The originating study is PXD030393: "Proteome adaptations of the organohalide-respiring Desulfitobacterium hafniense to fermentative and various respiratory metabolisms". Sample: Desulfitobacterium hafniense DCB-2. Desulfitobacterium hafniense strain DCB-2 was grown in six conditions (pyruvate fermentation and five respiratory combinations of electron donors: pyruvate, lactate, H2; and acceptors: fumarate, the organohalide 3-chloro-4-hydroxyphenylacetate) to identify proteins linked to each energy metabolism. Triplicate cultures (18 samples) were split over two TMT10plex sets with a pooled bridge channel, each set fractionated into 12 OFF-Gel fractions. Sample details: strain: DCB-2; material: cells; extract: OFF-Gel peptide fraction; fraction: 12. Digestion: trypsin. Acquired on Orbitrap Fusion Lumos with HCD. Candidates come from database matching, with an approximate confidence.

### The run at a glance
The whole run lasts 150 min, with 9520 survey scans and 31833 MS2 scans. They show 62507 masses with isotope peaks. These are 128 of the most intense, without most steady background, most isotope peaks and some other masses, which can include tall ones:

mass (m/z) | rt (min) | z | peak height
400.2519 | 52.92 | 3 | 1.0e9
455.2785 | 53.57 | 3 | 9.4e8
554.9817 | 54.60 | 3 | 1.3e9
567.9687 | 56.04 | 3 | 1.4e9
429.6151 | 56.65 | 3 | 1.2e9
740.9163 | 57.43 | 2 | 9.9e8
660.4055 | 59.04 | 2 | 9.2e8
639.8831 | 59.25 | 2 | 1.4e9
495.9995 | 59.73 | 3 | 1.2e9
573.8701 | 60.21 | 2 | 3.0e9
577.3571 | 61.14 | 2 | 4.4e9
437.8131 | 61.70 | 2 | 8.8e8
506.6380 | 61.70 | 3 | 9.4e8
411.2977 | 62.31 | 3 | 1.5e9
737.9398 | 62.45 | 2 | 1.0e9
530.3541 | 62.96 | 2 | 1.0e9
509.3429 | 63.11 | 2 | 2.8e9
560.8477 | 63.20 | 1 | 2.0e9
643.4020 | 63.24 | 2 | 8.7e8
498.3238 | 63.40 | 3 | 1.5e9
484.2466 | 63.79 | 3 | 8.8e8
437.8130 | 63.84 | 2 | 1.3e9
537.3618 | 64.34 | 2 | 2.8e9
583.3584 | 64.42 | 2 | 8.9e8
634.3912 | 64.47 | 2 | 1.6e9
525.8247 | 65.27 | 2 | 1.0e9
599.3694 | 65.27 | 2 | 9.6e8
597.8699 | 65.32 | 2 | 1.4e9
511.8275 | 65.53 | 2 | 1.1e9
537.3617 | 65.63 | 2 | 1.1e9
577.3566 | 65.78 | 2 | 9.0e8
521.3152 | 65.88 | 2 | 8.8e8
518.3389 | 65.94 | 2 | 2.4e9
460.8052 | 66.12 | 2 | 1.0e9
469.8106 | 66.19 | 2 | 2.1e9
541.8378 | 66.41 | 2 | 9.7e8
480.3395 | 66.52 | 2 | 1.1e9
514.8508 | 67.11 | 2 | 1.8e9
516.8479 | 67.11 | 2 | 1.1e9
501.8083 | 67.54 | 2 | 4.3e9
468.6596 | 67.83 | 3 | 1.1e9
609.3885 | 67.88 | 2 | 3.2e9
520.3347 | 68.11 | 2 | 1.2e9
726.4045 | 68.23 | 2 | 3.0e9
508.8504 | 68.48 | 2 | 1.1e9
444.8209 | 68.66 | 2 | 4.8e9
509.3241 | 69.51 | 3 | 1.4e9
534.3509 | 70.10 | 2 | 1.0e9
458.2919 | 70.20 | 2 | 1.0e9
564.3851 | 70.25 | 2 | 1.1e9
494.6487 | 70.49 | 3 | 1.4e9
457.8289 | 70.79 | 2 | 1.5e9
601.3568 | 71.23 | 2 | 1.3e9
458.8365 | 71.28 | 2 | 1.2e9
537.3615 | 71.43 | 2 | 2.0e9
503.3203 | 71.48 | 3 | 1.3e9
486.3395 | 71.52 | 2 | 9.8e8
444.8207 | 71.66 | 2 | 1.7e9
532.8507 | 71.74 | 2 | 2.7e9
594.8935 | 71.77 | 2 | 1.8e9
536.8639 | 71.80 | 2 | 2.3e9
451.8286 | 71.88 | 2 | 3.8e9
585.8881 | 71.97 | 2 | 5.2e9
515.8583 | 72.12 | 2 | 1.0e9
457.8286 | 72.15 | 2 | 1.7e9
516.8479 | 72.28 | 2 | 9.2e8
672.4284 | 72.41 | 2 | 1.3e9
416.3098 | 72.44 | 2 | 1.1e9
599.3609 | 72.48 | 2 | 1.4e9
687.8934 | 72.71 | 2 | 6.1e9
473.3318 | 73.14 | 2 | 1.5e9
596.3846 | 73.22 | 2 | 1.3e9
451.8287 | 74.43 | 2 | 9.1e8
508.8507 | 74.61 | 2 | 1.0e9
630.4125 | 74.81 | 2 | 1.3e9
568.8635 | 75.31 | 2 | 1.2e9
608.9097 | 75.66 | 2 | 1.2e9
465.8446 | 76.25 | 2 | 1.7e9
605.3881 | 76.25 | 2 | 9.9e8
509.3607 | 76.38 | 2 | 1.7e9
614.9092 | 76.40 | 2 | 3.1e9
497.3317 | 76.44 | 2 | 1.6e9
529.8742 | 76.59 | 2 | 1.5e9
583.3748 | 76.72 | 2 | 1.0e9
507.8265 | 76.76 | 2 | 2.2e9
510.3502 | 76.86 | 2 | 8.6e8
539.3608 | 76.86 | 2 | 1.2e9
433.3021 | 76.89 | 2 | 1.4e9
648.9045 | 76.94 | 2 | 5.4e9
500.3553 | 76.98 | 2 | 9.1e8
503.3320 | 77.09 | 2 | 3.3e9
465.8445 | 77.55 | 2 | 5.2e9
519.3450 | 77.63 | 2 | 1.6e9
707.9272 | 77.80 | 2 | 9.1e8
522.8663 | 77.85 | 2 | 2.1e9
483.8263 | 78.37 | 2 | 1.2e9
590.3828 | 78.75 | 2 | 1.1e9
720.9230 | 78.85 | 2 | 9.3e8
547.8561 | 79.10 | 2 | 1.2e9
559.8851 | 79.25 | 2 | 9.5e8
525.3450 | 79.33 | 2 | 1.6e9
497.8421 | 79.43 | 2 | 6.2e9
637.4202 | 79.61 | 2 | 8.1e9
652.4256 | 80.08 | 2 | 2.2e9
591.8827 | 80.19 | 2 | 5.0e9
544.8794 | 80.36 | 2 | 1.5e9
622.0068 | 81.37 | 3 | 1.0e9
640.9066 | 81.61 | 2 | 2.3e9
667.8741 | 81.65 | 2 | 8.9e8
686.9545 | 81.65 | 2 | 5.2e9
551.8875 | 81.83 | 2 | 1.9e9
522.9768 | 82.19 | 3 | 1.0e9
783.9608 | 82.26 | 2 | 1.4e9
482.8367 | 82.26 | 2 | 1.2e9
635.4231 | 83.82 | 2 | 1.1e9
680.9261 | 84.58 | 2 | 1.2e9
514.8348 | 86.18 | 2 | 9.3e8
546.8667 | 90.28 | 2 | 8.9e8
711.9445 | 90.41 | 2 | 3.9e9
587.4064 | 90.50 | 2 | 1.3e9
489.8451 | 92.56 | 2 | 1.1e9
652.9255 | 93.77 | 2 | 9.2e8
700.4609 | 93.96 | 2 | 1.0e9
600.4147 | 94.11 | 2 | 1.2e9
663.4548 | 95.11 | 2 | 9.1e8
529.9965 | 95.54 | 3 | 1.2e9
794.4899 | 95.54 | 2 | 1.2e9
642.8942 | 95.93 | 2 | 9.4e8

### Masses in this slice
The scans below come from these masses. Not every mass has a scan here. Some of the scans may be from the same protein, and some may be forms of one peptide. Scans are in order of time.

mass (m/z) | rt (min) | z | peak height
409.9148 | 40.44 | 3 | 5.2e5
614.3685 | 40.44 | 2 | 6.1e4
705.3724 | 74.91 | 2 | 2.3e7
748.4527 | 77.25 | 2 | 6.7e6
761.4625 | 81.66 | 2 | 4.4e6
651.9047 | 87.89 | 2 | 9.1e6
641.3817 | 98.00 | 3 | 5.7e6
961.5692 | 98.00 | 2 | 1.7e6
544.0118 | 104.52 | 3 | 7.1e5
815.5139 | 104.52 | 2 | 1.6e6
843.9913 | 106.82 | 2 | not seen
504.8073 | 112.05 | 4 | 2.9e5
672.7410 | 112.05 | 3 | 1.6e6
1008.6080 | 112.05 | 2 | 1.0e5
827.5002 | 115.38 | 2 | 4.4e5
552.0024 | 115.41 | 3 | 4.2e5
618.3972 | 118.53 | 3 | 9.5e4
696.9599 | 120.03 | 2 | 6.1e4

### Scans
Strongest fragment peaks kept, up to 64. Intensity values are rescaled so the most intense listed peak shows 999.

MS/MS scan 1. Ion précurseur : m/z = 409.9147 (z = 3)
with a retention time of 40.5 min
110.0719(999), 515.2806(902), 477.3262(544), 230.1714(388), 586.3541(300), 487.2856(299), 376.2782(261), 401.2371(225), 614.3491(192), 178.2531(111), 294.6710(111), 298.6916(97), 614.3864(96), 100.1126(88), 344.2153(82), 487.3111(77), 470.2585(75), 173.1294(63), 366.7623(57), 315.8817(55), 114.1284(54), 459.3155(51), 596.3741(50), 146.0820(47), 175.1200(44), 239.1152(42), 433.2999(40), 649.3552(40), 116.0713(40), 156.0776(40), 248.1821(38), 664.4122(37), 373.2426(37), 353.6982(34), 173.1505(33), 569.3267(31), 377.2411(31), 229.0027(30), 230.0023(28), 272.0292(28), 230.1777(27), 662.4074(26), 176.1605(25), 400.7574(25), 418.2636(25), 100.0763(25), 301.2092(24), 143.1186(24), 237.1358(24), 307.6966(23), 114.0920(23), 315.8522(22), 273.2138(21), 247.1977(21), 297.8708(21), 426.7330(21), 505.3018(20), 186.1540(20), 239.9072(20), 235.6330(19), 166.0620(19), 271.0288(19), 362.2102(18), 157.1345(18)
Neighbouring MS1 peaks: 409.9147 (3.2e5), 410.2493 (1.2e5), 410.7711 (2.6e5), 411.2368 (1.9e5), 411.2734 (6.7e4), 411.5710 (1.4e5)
Candidate: [TMT6plex]-NGNVHTK[TMT6plex] (prob. 0.99)
Matched peaks: 110.0719 immonium H, 230.1714 whole tag, 237.1358 int(VH), 239.1152 int(HT), 298.6916 y3-H2O^2, 307.6966 y3^2, 344.2153 b1, 373.2426 a2, 376.2782 y1, 401.2371 b2, 426.7330 b6^2, 459.3155 y2-H2O, 477.3262 y2, 487.2856 a3, 515.2806 b3, 586.3541 a4, 596.3741 y3-H2O, 614.3491 b4, 614.3864 y3

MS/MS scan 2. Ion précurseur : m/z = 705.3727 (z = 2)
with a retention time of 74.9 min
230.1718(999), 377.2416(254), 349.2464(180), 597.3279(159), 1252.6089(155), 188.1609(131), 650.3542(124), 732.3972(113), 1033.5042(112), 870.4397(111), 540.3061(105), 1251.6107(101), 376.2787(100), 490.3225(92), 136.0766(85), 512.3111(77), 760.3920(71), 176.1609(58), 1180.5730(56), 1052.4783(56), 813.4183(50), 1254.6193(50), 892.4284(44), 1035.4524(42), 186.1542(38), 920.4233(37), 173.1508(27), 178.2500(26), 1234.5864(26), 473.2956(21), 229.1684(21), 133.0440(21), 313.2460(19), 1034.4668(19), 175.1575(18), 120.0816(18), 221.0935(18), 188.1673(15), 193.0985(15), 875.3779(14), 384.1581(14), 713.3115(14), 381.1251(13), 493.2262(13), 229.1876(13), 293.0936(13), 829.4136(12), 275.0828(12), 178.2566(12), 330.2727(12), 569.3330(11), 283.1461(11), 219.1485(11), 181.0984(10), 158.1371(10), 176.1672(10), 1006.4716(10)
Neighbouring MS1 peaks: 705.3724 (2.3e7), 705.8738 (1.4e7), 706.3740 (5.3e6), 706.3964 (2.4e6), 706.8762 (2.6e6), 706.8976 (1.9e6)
Candidate: [TMT6plex]-FYGYC[Carbamidomethyl]NK[TMT6plex] (prob. 0.99)
Matched peaks: 120.0816 immonium F, 133.0440 immonium C(cam), 136.0766 immonium Y, 193.0985 int(YG-CO), 221.0935 int(YG), 230.1718 whole tag, 275.0828 int(C[Carbamidomethyl]N), 349.2464 a1, 376.2787 y1, 377.2416 b1, 381.1251 int(GYC[Carbamidomethyl]), 384.1581 int(YGY), 473.2956 y2-NH3, 490.3225 y2, 512.3111 a2, 540.3061 b2, 569.3330 a3, 597.3279 b3, 650.3542 y3, 732.3972 a4, 760.3920 b4, 813.4183 y4, 870.4397 y5, 892.4284 a5, 920.4233 b5, 1006.4716 a6, 1033.5042 y6, 1034.4668 b6

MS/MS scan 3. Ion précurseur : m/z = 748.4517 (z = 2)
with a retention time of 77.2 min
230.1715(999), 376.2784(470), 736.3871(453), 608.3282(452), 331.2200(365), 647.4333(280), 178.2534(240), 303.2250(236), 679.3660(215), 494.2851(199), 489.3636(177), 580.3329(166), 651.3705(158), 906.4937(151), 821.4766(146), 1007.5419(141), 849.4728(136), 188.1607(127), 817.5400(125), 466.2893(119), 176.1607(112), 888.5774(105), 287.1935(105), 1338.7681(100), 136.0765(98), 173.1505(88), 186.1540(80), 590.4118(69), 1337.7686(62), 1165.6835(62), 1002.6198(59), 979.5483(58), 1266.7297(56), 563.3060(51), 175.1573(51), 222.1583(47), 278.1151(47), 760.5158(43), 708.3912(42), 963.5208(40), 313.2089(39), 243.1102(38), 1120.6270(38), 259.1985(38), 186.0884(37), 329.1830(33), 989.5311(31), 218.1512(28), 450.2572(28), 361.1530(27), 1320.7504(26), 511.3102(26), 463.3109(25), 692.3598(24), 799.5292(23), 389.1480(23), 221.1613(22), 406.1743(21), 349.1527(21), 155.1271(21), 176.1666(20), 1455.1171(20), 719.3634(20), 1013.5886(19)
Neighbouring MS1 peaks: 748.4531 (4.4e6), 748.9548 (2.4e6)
Candidate: [TMT6plex]-TYNAGIGTIK[TMT6plex] (prob. 0.99)
Matched peaks: 136.0765 immonium Y, 186.0884 int(NA), 230.1715 whole tag, 243.1102 int(NAG), 278.1151 int(YN), 303.2250 a1, 329.1830 int(GIGT), 331.2200 b1, 349.1527 int(YNA), 376.2784 y1, 406.1743 int(YNAG), 466.2893 a2, 489.3636 y2, 494.2851 b2, 580.3329 a3, 590.4118 y3, 608.3282 b3, 647.4333 y4, 651.3705 a4, 679.3660 b4, 708.3912 a5, 719.3634 b5-NH3, 736.3871 b5, 760.5158 y5, 799.5292 y6-H2O, 817.5400 y6, 821.4766 a6, 849.4728 b6, 888.5774 y7, 906.4937 b7, 979.5483 a8, 989.5311 b8-H2O, 1002.6198 y8, 1007.5419 b8, 1120.6270 b9, 1165.6835 y9

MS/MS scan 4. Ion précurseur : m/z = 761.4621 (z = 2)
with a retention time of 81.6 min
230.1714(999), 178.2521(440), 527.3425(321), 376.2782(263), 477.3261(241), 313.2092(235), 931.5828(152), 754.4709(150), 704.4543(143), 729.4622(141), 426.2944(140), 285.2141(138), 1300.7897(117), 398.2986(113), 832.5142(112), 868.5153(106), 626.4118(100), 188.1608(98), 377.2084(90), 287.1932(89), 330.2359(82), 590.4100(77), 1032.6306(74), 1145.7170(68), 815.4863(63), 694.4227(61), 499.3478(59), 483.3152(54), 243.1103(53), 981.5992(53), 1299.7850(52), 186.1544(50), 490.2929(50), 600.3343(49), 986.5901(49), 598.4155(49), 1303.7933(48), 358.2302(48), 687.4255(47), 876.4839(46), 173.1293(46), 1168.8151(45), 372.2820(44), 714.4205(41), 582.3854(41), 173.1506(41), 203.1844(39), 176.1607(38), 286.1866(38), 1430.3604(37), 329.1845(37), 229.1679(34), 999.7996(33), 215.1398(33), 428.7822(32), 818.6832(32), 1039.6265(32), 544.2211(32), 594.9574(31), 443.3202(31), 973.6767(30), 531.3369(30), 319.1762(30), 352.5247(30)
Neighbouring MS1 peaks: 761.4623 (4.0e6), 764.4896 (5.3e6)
Candidate: [TMT6plex]-M[Oxidation]LTVQNLTK[TMT6plex] (prob. 0.99)
Matched peaks: 230.1714 whole tag, 329.1845 int(TVQ), 376.2782 y1, 377.2084 b1, 426.2944 b2-CH4SO, 477.3261 y2, 490.2929 b2, 527.3425 b3-CH4SO, 590.4100 y3, 626.4118 b4-CH4SO, 687.4255 y4-NH3, 704.4543 y4, 729.4622 p-CH4SO^2, 754.4709 b5-CH4SO, 815.4863 y5-NH3, 832.5142 y5, 868.5153 b6-CH4SO, 931.5828 y6, 981.5992 b7-CH4SO, 1032.6306 y7, 1145.7170 y8

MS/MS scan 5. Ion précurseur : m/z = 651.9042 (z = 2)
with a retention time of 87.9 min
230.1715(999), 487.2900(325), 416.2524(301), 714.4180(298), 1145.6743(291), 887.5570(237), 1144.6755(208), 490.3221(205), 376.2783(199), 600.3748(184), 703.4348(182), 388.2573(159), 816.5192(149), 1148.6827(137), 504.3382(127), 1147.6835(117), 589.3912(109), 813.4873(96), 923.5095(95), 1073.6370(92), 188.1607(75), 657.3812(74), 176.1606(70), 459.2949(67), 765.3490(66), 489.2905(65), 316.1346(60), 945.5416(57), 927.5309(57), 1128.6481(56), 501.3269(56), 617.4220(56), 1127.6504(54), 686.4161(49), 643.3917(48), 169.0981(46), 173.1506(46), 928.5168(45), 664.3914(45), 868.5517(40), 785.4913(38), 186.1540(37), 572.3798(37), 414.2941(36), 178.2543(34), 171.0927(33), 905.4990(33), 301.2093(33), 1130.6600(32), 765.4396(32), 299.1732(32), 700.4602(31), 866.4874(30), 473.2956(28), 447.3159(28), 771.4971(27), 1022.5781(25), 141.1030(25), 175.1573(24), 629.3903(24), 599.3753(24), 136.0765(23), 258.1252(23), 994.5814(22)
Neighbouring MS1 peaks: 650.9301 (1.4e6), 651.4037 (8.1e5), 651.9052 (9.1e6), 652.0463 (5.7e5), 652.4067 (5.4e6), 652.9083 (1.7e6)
Candidate: [TMT6plex]-WALNVNK[TMT6plex] (prob. 0.99)
Matched peaks: 230.1715 whole tag, 299.1732 int(ALN), 376.2783 y1, 388.2573 a1, 416.2524 b1, 459.2949 a2, 473.2956 y2-NH3, 487.2900 b2, 490.3221 y2, 572.3798 a3, 589.3912 y3, 600.3748 b3, 643.3917 p-NH3^2, 703.4348 y4, 714.4180 b4, 785.4913 a5, 813.4873 b5, 816.5192 y5, 887.5570 y6, 927.5309 b6

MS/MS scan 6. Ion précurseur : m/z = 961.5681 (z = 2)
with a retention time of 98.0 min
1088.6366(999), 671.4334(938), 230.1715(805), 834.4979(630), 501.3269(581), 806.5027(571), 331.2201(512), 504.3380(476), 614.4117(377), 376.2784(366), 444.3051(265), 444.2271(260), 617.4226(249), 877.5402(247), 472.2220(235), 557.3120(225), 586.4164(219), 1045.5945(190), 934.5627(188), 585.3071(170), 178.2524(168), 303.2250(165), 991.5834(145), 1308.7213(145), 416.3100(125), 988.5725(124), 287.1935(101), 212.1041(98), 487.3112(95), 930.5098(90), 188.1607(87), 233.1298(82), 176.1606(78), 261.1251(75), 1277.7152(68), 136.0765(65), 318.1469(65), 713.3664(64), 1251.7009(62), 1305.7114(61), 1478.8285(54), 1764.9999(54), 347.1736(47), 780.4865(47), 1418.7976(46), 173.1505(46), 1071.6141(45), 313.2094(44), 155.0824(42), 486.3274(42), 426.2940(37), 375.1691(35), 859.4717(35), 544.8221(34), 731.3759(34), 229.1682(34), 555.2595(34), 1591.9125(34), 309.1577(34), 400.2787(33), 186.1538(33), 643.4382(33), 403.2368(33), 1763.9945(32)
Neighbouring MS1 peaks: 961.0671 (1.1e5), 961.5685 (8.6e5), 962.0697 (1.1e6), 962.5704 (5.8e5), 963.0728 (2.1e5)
Candidate: [TMT6plex]-TLGLGYPGGPYIQK[TMT6plex] (prob. 0.99)
Matched peaks: 136.0765 immonium Y, 155.0824 int(PG), 212.1041 int(PGG), 230.1715 whole tag, 233.1298 int(YP-CO), 261.1251 int(YP), 303.2250 a1, 309.1577 int(PGGP), 318.1469 int(GYP), 331.2201 b1, 375.1691 int(GYPG), 376.2784 y1, 416.3100 a2, 426.2940 b2-H2O, 444.3051 b2, 472.2220 int(PGGPY), 486.3274 y2-H2O, 487.3112 y2-NH3, 501.3269 b3, 504.3380 y2, 544.8221 y8^2, 585.3071 int(PGGPYI), 586.4164 a4, 614.4117 b4, 617.4226 y3, 643.4382 a5, 671.4334 b5, 780.4865 y4, 806.5027 a6, 834.4979 b6, 877.5402 y5, 934.5627 y6, 988.5725 b8, 991.5834 y7, 1045.5945 b9, 1071.6141 y8-NH3, 1088.6366 y8, 1251.7009 y9, 1277.7152 a11, 1305.7114 b11, 1308.7213 y10, 1418.7976 b12, 1478.8285 y12, 1591.9125 y13

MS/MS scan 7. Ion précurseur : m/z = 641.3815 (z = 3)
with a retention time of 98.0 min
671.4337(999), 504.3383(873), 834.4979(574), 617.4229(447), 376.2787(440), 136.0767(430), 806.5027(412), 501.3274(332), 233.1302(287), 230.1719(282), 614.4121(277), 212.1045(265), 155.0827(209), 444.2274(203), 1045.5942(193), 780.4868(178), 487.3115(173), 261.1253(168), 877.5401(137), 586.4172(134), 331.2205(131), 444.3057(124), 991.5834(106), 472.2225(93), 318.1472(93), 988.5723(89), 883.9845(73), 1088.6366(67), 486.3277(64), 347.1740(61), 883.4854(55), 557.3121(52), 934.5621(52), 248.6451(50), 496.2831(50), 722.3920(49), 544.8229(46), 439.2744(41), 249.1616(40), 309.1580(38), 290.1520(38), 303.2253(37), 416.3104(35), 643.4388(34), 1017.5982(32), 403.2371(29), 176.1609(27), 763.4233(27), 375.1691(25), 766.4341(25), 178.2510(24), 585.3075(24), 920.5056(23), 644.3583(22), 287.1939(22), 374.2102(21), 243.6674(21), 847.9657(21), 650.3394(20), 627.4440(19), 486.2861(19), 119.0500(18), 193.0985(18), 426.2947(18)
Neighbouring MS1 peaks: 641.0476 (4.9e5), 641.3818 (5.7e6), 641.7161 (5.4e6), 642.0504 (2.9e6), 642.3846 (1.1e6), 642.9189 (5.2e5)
The same neutral mass as scan 6, at another charge and at about the same time. The peaks in common include scan 6's y2, y3, y4, y5, y6, y7, y8 and y8^2.
Candidate: [TMT6plex]-TLGLGYPGGPYIQK[TMT6plex] (prob. 0.99)
Matched peaks: 136.0767 immonium Y, 155.0827 int(PG), 212.1045 int(PGG), 230.1719 whole tag, 233.1302 int(YP-CO), 261.1253 int(YP), 303.2253 a1, 309.1580 int(PGGP), 318.1472 int(GYP), 331.2205 b1, 374.2102 int(PYI), 375.1691 int(GYPG), 376.2787 y1, 416.3104 a2, 426.2947 b2-H2O, 439.2744 y5^2, 444.3057 b2, 472.2225 int(PGGPY), 486.3277 y2-H2O, 487.3115 y2-NH3, 501.3274 b3, 504.3383 y2, 544.8229 y8^2, 585.3075 int(PGGPYI), 586.4172 a4, 614.4121 b4, 617.4229 y3, 643.4388 a5, 671.4337 b5, 780.4868 y4, 806.5027 a6, 834.4979 b6, 877.5401 y5, 934.5621 y6, 988.5723 b8, 991.5834 y7, 1017.5982 a9, 1045.5942 b9, 1088.6366 y8

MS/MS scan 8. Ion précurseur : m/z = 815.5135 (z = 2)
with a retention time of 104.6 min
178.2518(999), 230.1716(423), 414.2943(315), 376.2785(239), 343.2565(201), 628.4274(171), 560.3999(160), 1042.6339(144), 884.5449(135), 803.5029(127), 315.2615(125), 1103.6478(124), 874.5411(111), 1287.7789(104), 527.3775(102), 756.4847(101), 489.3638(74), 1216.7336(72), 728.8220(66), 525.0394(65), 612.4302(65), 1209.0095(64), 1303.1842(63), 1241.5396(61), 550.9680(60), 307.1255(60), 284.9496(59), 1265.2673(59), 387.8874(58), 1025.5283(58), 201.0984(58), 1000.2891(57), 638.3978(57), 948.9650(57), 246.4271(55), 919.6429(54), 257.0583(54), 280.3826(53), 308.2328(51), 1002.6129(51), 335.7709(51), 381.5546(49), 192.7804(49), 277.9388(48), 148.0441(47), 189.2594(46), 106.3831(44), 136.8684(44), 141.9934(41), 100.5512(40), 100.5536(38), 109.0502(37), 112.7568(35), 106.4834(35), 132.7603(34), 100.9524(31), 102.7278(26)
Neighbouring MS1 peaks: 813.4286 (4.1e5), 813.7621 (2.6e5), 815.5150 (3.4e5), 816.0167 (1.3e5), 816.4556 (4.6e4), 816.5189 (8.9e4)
Candidate: [TMT6plex]-LAITQAGWAIK[TMT6plex] (prob. 0.99)
Matched peaks: 230.1716 whole tag, 315.2615 a1, 343.2565 b1, 376.2785 y1, 414.2943 b2, 489.3638 y2, 527.3775 b3, 560.3999 y3, 628.4274 b4, 756.4847 b5, 803.5029 y5, 874.5411 y6, 884.5449 b7, 1103.6478 y8, 1216.7336 y9, 1287.7789 y10

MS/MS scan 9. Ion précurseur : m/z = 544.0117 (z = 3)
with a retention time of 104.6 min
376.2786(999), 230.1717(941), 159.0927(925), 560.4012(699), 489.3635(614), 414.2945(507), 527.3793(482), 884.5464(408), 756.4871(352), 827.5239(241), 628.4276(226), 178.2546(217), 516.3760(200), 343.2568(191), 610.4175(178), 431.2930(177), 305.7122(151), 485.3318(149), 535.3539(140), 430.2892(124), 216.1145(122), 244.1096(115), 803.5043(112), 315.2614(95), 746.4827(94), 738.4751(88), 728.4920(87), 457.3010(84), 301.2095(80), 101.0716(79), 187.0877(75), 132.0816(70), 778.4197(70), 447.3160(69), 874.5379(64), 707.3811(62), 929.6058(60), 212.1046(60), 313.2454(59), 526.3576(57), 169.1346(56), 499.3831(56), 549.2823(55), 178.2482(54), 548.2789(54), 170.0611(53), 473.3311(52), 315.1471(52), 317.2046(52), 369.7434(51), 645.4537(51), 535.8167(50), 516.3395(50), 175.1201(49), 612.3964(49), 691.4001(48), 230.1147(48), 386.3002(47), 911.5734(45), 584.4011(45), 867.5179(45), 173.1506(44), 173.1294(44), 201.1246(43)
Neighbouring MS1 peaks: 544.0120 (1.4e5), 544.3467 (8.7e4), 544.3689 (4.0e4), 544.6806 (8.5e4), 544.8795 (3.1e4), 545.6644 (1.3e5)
The same neutral mass as scan 8, in a different charge state and at about the same time. The peaks in common include scan 8's b4, b5, b7, y1, y2, y3, y5 and y6.
Candidate: [TMT6plex]-LAITQAGWAIK[TMT6plex] (prob. 0.99)
Matched peaks: 101.0716 immonium Q, 159.0927 immonium W, 212.1046 int(TQ-H2O), 216.1145 int(GW-CO), 230.1147 int(TQ), 230.1717 whole tag, 244.1096 int(GW), 315.1471 int(AGW), 315.2614 a1, 343.2568 b1, 376.2786 y1, 386.3002 a2, 414.2945 b2, 489.3635 y2, 499.3831 a3, 527.3793 b3, 560.4012 y3, 610.4175 b4-H2O, 628.4276 b4, 728.4920 a5, 738.4751 b5-H2O, 746.4827 y4, 756.4871 b5, 803.5043 y5, 827.5239 b6, 867.5179 b7-NH3, 874.5379 y6, 884.5464 b7

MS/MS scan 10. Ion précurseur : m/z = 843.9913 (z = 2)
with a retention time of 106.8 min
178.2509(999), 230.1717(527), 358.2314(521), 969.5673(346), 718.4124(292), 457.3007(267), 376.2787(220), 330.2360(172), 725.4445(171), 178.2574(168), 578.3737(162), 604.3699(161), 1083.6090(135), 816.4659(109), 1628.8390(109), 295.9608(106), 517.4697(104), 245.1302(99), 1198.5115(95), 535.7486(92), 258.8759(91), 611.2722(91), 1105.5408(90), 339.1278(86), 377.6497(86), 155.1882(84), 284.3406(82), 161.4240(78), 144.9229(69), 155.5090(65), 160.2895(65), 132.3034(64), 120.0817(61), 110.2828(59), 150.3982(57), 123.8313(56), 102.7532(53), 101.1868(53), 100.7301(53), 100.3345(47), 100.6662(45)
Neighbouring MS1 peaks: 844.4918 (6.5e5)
Candidate: [TMT6plex]-QVFNPFFTTK[TMT6plex] (prob. 0.99)
Matched peaks: 120.0817 immonium F, 230.1717 whole tag, 330.2360 a1, 358.2314 b1, 376.2787 y1, 457.3007 b2, 578.3737 y3, 604.3699 b3, 718.4124 b4, 725.4445 y4, 969.5673 y6, 1083.6090 y7

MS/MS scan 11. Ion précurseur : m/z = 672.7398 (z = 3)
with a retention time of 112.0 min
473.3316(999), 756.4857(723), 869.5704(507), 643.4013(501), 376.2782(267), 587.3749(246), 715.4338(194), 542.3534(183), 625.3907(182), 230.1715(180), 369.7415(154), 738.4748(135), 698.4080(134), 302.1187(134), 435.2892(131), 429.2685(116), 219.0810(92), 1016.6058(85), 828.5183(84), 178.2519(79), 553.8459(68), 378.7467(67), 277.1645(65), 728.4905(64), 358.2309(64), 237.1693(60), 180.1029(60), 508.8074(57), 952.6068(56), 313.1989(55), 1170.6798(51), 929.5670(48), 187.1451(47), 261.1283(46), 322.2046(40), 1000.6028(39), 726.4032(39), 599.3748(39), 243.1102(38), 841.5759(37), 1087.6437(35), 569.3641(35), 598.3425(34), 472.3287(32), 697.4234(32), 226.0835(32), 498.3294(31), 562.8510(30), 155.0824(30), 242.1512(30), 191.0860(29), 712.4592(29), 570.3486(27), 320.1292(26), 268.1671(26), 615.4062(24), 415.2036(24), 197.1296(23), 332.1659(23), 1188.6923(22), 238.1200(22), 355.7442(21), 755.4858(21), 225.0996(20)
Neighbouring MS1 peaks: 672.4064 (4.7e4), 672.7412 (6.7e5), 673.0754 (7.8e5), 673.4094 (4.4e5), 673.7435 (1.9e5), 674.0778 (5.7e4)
Candidate: [TMT6plex]-QALTLLM[Oxidation]ATLQNPK[TMT6plex] (prob. 0.99)
Matched peaks: 191.0860 int(M[Oxidation]A-CO), 219.0810 int(M[Oxidation]A), 230.1715 whole tag, 237.1693 y2^2, 242.1512 int(LQ), 243.1102 int(QN), 261.1283 int(LM[Oxidation]), 302.1187 int(M[Oxidation]AT-H2O), 320.1292 int(M[Oxidation]AT), 332.1659 int(LM[Oxidation]A), 358.2309 b1, 376.2782 y1, 429.2685 b2, 473.3316 y2, 542.3534 b3, 569.3641 y3-H2O, 570.3486 y3-NH3, 587.3749 y3, 615.4062 a4, 625.3907 b4-H2O, 643.4013 b4, 697.4234 y4-H2O, 698.4080 y4-NH3, 715.4338 y4, 728.4905 a5, 738.4748 b5-H2O, 756.4857 b5, 828.5183 y5, 841.5759 a6, 869.5704 b6, 929.5670 y6, 952.6068 b7-CH4SO, 1000.6028 y7, 1016.6058 b7, 1087.6437 b8, 1170.6798 b9-H2O, 1188.6923 b9

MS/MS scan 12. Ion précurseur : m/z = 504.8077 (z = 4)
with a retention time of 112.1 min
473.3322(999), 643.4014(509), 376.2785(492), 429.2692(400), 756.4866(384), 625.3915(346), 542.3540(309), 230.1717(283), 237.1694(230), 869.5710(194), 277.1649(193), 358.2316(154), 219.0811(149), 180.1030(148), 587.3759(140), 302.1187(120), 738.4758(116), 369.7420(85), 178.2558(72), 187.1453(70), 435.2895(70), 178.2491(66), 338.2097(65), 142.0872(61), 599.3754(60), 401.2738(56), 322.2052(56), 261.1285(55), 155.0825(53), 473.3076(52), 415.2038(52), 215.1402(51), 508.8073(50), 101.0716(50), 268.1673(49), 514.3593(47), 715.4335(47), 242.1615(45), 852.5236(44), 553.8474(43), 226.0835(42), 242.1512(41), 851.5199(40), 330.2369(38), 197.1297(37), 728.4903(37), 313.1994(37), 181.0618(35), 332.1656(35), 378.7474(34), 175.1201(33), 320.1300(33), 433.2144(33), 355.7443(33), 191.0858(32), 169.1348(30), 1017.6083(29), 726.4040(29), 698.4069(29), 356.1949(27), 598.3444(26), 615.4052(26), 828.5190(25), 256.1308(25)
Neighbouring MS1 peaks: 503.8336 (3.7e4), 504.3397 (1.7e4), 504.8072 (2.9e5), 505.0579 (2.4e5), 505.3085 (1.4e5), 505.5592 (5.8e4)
The same neutral mass as scan 11, at another charge and at about the same time. Recurring here: scan 11's b5, b6, y1, y2, y2^2, y3, y4 and y5.
Candidate: [TMT6plex]-QALTLLM[Oxidation]ATLQNPK[TMT6plex] (prob. 0.99)
Matched peaks: 101.0716 immonium Q, 187.1453 int(LT-CO), 191.0858 int(M[Oxidation]A-CO), 197.1297 int(LT-H2O), 215.1402 int(LT), 219.0811 int(M[Oxidation]A), 230.1717 whole tag, 237.1694 y2^2, 242.1512 int(LQ), 261.1285 int(LM[Oxidation]), 302.1187 int(M[Oxidation]AT-H2O), 320.1300 int(M[Oxidation]AT), 330.2369 a1, 332.1656 int(LM[Oxidation]A), 356.1949 int(LQN), 358.2316 b1, 376.2785 y1, 401.2738 a2, 429.2692 b2, 433.2144 int(LM[Oxidation]AT), 473.3322 y2, 514.3593 a3, 542.3540 b3, 587.3759 y3, 615.4052 a4, 625.3915 b4-H2O, 643.4014 b4, 698.4069 y4-NH3, 715.4335 y4, 728.4903 a5, 738.4758 b5-H2O, 756.4866 b5, 828.5190 y5, 869.5710 b6

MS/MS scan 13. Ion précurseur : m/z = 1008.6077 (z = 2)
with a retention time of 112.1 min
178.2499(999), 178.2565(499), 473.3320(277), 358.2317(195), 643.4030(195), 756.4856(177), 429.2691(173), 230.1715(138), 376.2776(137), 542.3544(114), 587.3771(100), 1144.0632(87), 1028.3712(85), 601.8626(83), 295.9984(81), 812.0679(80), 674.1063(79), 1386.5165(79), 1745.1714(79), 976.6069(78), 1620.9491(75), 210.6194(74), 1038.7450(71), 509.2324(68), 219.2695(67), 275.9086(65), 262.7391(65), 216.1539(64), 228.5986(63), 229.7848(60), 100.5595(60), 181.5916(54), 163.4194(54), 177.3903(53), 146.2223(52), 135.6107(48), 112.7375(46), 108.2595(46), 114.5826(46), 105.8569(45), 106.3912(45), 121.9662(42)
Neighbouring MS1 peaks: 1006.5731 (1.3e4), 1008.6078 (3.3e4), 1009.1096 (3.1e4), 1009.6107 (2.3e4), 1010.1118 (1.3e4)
The same neutral mass as scan 12, at another charge and at about the same time. Shared peaks include scan 12's b1, b2, b3, b4, b5, y1, y2 and y3.
Candidate: [TMT6plex]-QALTLLM[Oxidation]ATLQNPK[TMT6plex] (prob. 0.99)
Matched peaks: 230.1715 whole tag, 358.2317 b1, 376.2776 y1, 429.2691 b2, 473.3320 y2, 542.3544 b3, 587.3771 y3, 643.4030 b4, 756.4856 b5, 976.6069 p-CH4SO^2

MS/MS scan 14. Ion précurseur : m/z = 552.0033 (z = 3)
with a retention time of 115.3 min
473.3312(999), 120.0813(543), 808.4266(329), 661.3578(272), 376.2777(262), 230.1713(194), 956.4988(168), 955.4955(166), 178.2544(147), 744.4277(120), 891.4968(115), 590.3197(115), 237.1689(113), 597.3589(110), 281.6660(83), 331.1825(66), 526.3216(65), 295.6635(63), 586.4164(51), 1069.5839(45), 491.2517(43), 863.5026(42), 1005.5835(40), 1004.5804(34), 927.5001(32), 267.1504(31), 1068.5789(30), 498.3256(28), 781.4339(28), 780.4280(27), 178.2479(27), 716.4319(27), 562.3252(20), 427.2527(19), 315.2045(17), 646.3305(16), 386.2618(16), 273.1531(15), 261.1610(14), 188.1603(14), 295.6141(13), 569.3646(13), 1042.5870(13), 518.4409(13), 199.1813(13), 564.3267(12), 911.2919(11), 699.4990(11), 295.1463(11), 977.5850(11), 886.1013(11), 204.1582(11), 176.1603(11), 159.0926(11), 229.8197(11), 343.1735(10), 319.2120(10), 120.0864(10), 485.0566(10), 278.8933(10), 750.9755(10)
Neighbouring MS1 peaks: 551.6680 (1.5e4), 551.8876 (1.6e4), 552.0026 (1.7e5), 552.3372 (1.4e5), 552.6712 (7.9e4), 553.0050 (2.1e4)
Candidate: [TMT6plex]-M[Oxidation]NVAFFLIPK[TMT6plex] (prob. 0.99)
Matched peaks: 120.0813 immonium F, 230.1713 whole tag, 237.1689 y2^2, 261.1610 int(FL), 267.1504 int(FF-CO), 295.1463 int(FF), 376.2777 y1, 427.2527 b2-CH4SO, 473.3312 y2, 491.2517 b2, 526.3216 b3-CH4SO, 562.3252 a3, 586.4164 y3, 590.3197 b3, 597.3589 b4-CH4SO, 661.3578 b4, 699.4990 y4, 744.4277 b5-CH4SO, 780.4280 a5, 781.4339 a5 M+1, 808.4266 b5, 891.4968 b6-CH4SO, 927.5001 a6, 955.4955 b6, 956.4988 b6 M+1, 1004.5804 b7-CH4SO, 1005.5835 b7-CH4SO M+1, 1068.5789 b7

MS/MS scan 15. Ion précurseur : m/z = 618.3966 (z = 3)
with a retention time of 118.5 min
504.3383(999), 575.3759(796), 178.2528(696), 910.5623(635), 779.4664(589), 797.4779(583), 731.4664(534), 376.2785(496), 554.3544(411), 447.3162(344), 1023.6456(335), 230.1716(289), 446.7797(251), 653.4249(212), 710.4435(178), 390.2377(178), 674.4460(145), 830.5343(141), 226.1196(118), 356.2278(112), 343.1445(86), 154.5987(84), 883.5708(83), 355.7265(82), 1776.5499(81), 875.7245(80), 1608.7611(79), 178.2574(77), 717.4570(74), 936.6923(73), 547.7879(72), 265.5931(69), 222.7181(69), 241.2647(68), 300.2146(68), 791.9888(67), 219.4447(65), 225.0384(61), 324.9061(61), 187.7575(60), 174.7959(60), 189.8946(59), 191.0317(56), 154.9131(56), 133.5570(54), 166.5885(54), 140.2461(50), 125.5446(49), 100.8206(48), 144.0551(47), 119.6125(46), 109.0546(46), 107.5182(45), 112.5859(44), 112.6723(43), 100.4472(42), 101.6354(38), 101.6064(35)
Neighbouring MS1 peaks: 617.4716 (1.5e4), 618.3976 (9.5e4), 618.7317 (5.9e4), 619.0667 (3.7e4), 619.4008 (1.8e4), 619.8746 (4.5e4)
Candidate: [TMT6plex]-GPGLVGSLLVGVAGAK[TMT6plex] (prob. 0.99)
Matched peaks: 230.1716 whole tag, 376.2785 y1, 447.3162 y2, 504.3383 y3, 554.3544 b4, 575.3759 y4, 653.4249 b5, 674.4460 y5, 710.4435 b6, 731.4664 y6, 779.4664 b7-H2O, 797.4779 b7, 830.5343 y7, 910.5623 b8, 1023.6456 b9

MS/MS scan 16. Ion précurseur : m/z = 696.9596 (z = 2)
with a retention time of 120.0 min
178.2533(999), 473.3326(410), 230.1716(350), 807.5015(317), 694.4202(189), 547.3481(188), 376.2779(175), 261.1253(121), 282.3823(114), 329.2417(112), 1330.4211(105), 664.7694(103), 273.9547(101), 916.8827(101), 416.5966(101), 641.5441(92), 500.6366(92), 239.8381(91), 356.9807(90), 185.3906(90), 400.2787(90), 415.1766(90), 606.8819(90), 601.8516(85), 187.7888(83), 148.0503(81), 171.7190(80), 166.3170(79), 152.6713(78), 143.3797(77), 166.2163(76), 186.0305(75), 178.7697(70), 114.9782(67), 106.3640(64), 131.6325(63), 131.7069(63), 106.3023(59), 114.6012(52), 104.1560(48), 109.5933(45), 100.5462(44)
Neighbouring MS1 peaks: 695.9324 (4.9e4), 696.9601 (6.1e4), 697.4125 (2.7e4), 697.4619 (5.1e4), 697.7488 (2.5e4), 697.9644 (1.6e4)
Compared with scan 14, this peptide measures about 261.08 Da lighter. Shared peaks include that scan's y1 and y2. Shifted by that mass: that scan's b3 to 329.2417 (b1 here), b4 to 400.2787 (b2 here), b5 to 547.3481 (b3 here), b6 to 694.4202 (b4 here), b7 to 807.5015 (b5 here).
Candidate: [TMT6plex]-VAFFLIPK[TMT6plex] (prob. 0.99)
Matched peaks: 230.1716 whole tag, 329.2417 b1, 376.2779 y1, 400.2787 b2, 473.3326 y2, 547.3481 b3, 694.4202 b4, 807.5015 b5

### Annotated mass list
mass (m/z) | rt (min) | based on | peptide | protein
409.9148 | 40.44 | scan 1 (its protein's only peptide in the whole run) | [TMT6plex]-NGNVHTK[TMT6plex] | Probable membrane transporter protein (B8G0N7) (rests on one peptide)
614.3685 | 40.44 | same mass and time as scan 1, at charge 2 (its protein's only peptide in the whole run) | [TMT6plex]-NGNVHTK[TMT6plex] | Probable membrane transporter protein (B8G0N7) (rests on one peptide)
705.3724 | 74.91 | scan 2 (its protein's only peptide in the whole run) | [TMT6plex]-FYGYC[Carbamidomethyl]NK[TMT6plex] | Ferric uptake regulator, Fur family (B8FYT2) (rests on one peptide)
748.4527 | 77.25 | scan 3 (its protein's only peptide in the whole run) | [TMT6plex]-TYNAGIGTIK[TMT6plex] | Transcriptional regulator, XRE family (B8FU24) (rests on one peptide)
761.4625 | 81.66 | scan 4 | [TMT6plex]-M[Oxidation]LTVQNLTK[TMT6plex] | ABC transporter related (B8FXD5)
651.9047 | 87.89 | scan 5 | [TMT6plex]-WALNVNK[TMT6plex] | ABC transporter related (B8FXD5)
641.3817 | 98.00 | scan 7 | [TMT6plex]-TLGLGYPGGPYIQK[TMT6plex] | tsaD
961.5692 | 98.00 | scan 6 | [TMT6plex]-TLGLGYPGGPYIQK[TMT6plex] | tsaD
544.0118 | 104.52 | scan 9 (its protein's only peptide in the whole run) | [TMT6plex]-LAITQAGWAIK[TMT6plex] | DUF4116 domain-containing protein (B8FRU2) (rests on one peptide)
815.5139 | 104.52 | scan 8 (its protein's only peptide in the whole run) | [TMT6plex]-LAITQAGWAIK[TMT6plex] | DUF4116 domain-containing protein (B8FRU2) (rests on one peptide)
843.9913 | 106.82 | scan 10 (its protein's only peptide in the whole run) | [TMT6plex]-QVFNPFFTTK[TMT6plex] | histidine kinase (B8FXR9) (rests on one peptide)
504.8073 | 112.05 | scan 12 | [TMT6plex]-QALTLLM[Oxidation]ATLQNPK[TMT6plex] | ABC transporter related (B8FXD5)
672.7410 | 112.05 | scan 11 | [TMT6plex]-QALTLLM[Oxidation]ATLQNPK[TMT6plex] | ABC transporter related (B8FXD5)
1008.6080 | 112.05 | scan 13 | [TMT6plex]-QALTLLM[Oxidation]ATLQNPK[TMT6plex] | ABC transporter related (B8FXD5)
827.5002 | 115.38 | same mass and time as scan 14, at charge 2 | [TMT6plex]-M[Oxidation]NVAFFLIPK[TMT6plex] | CBS domain containing protein (B8G2K8)
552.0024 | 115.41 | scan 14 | [TMT6plex]-M[Oxidation]NVAFFLIPK[TMT6plex] | CBS domain containing protein (B8G2K8)
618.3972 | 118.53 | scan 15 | [TMT6plex]-GPGLVGSLLVGVAGAK[TMT6plex] | tsaD
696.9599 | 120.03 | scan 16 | [TMT6plex]-VAFFLIPK[TMT6plex] | CBS domain containing protein (B8G2K8)

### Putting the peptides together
- Scans 4, 5, 11, 12 and 13: 3 peptides of ABC transporter related (Dhaf_2830, B8FXD5). These scans cover residues 1-9, 117-123 and 155-168 of its 267 residues.
- Scans 6, 7 and 15: 2 peptides of tRNA N6-adenosine threonylcarbamoyltransferase (tsaD, Q24QC9). These scans cover residues 88-103 and 179-192 of its 341 residues.
- Scans 14 and 16: 2 peptides of CBS domain containing protein (Dhaf_3340, B8G2K8). These scans cover residues 1-10 of its 142 residues.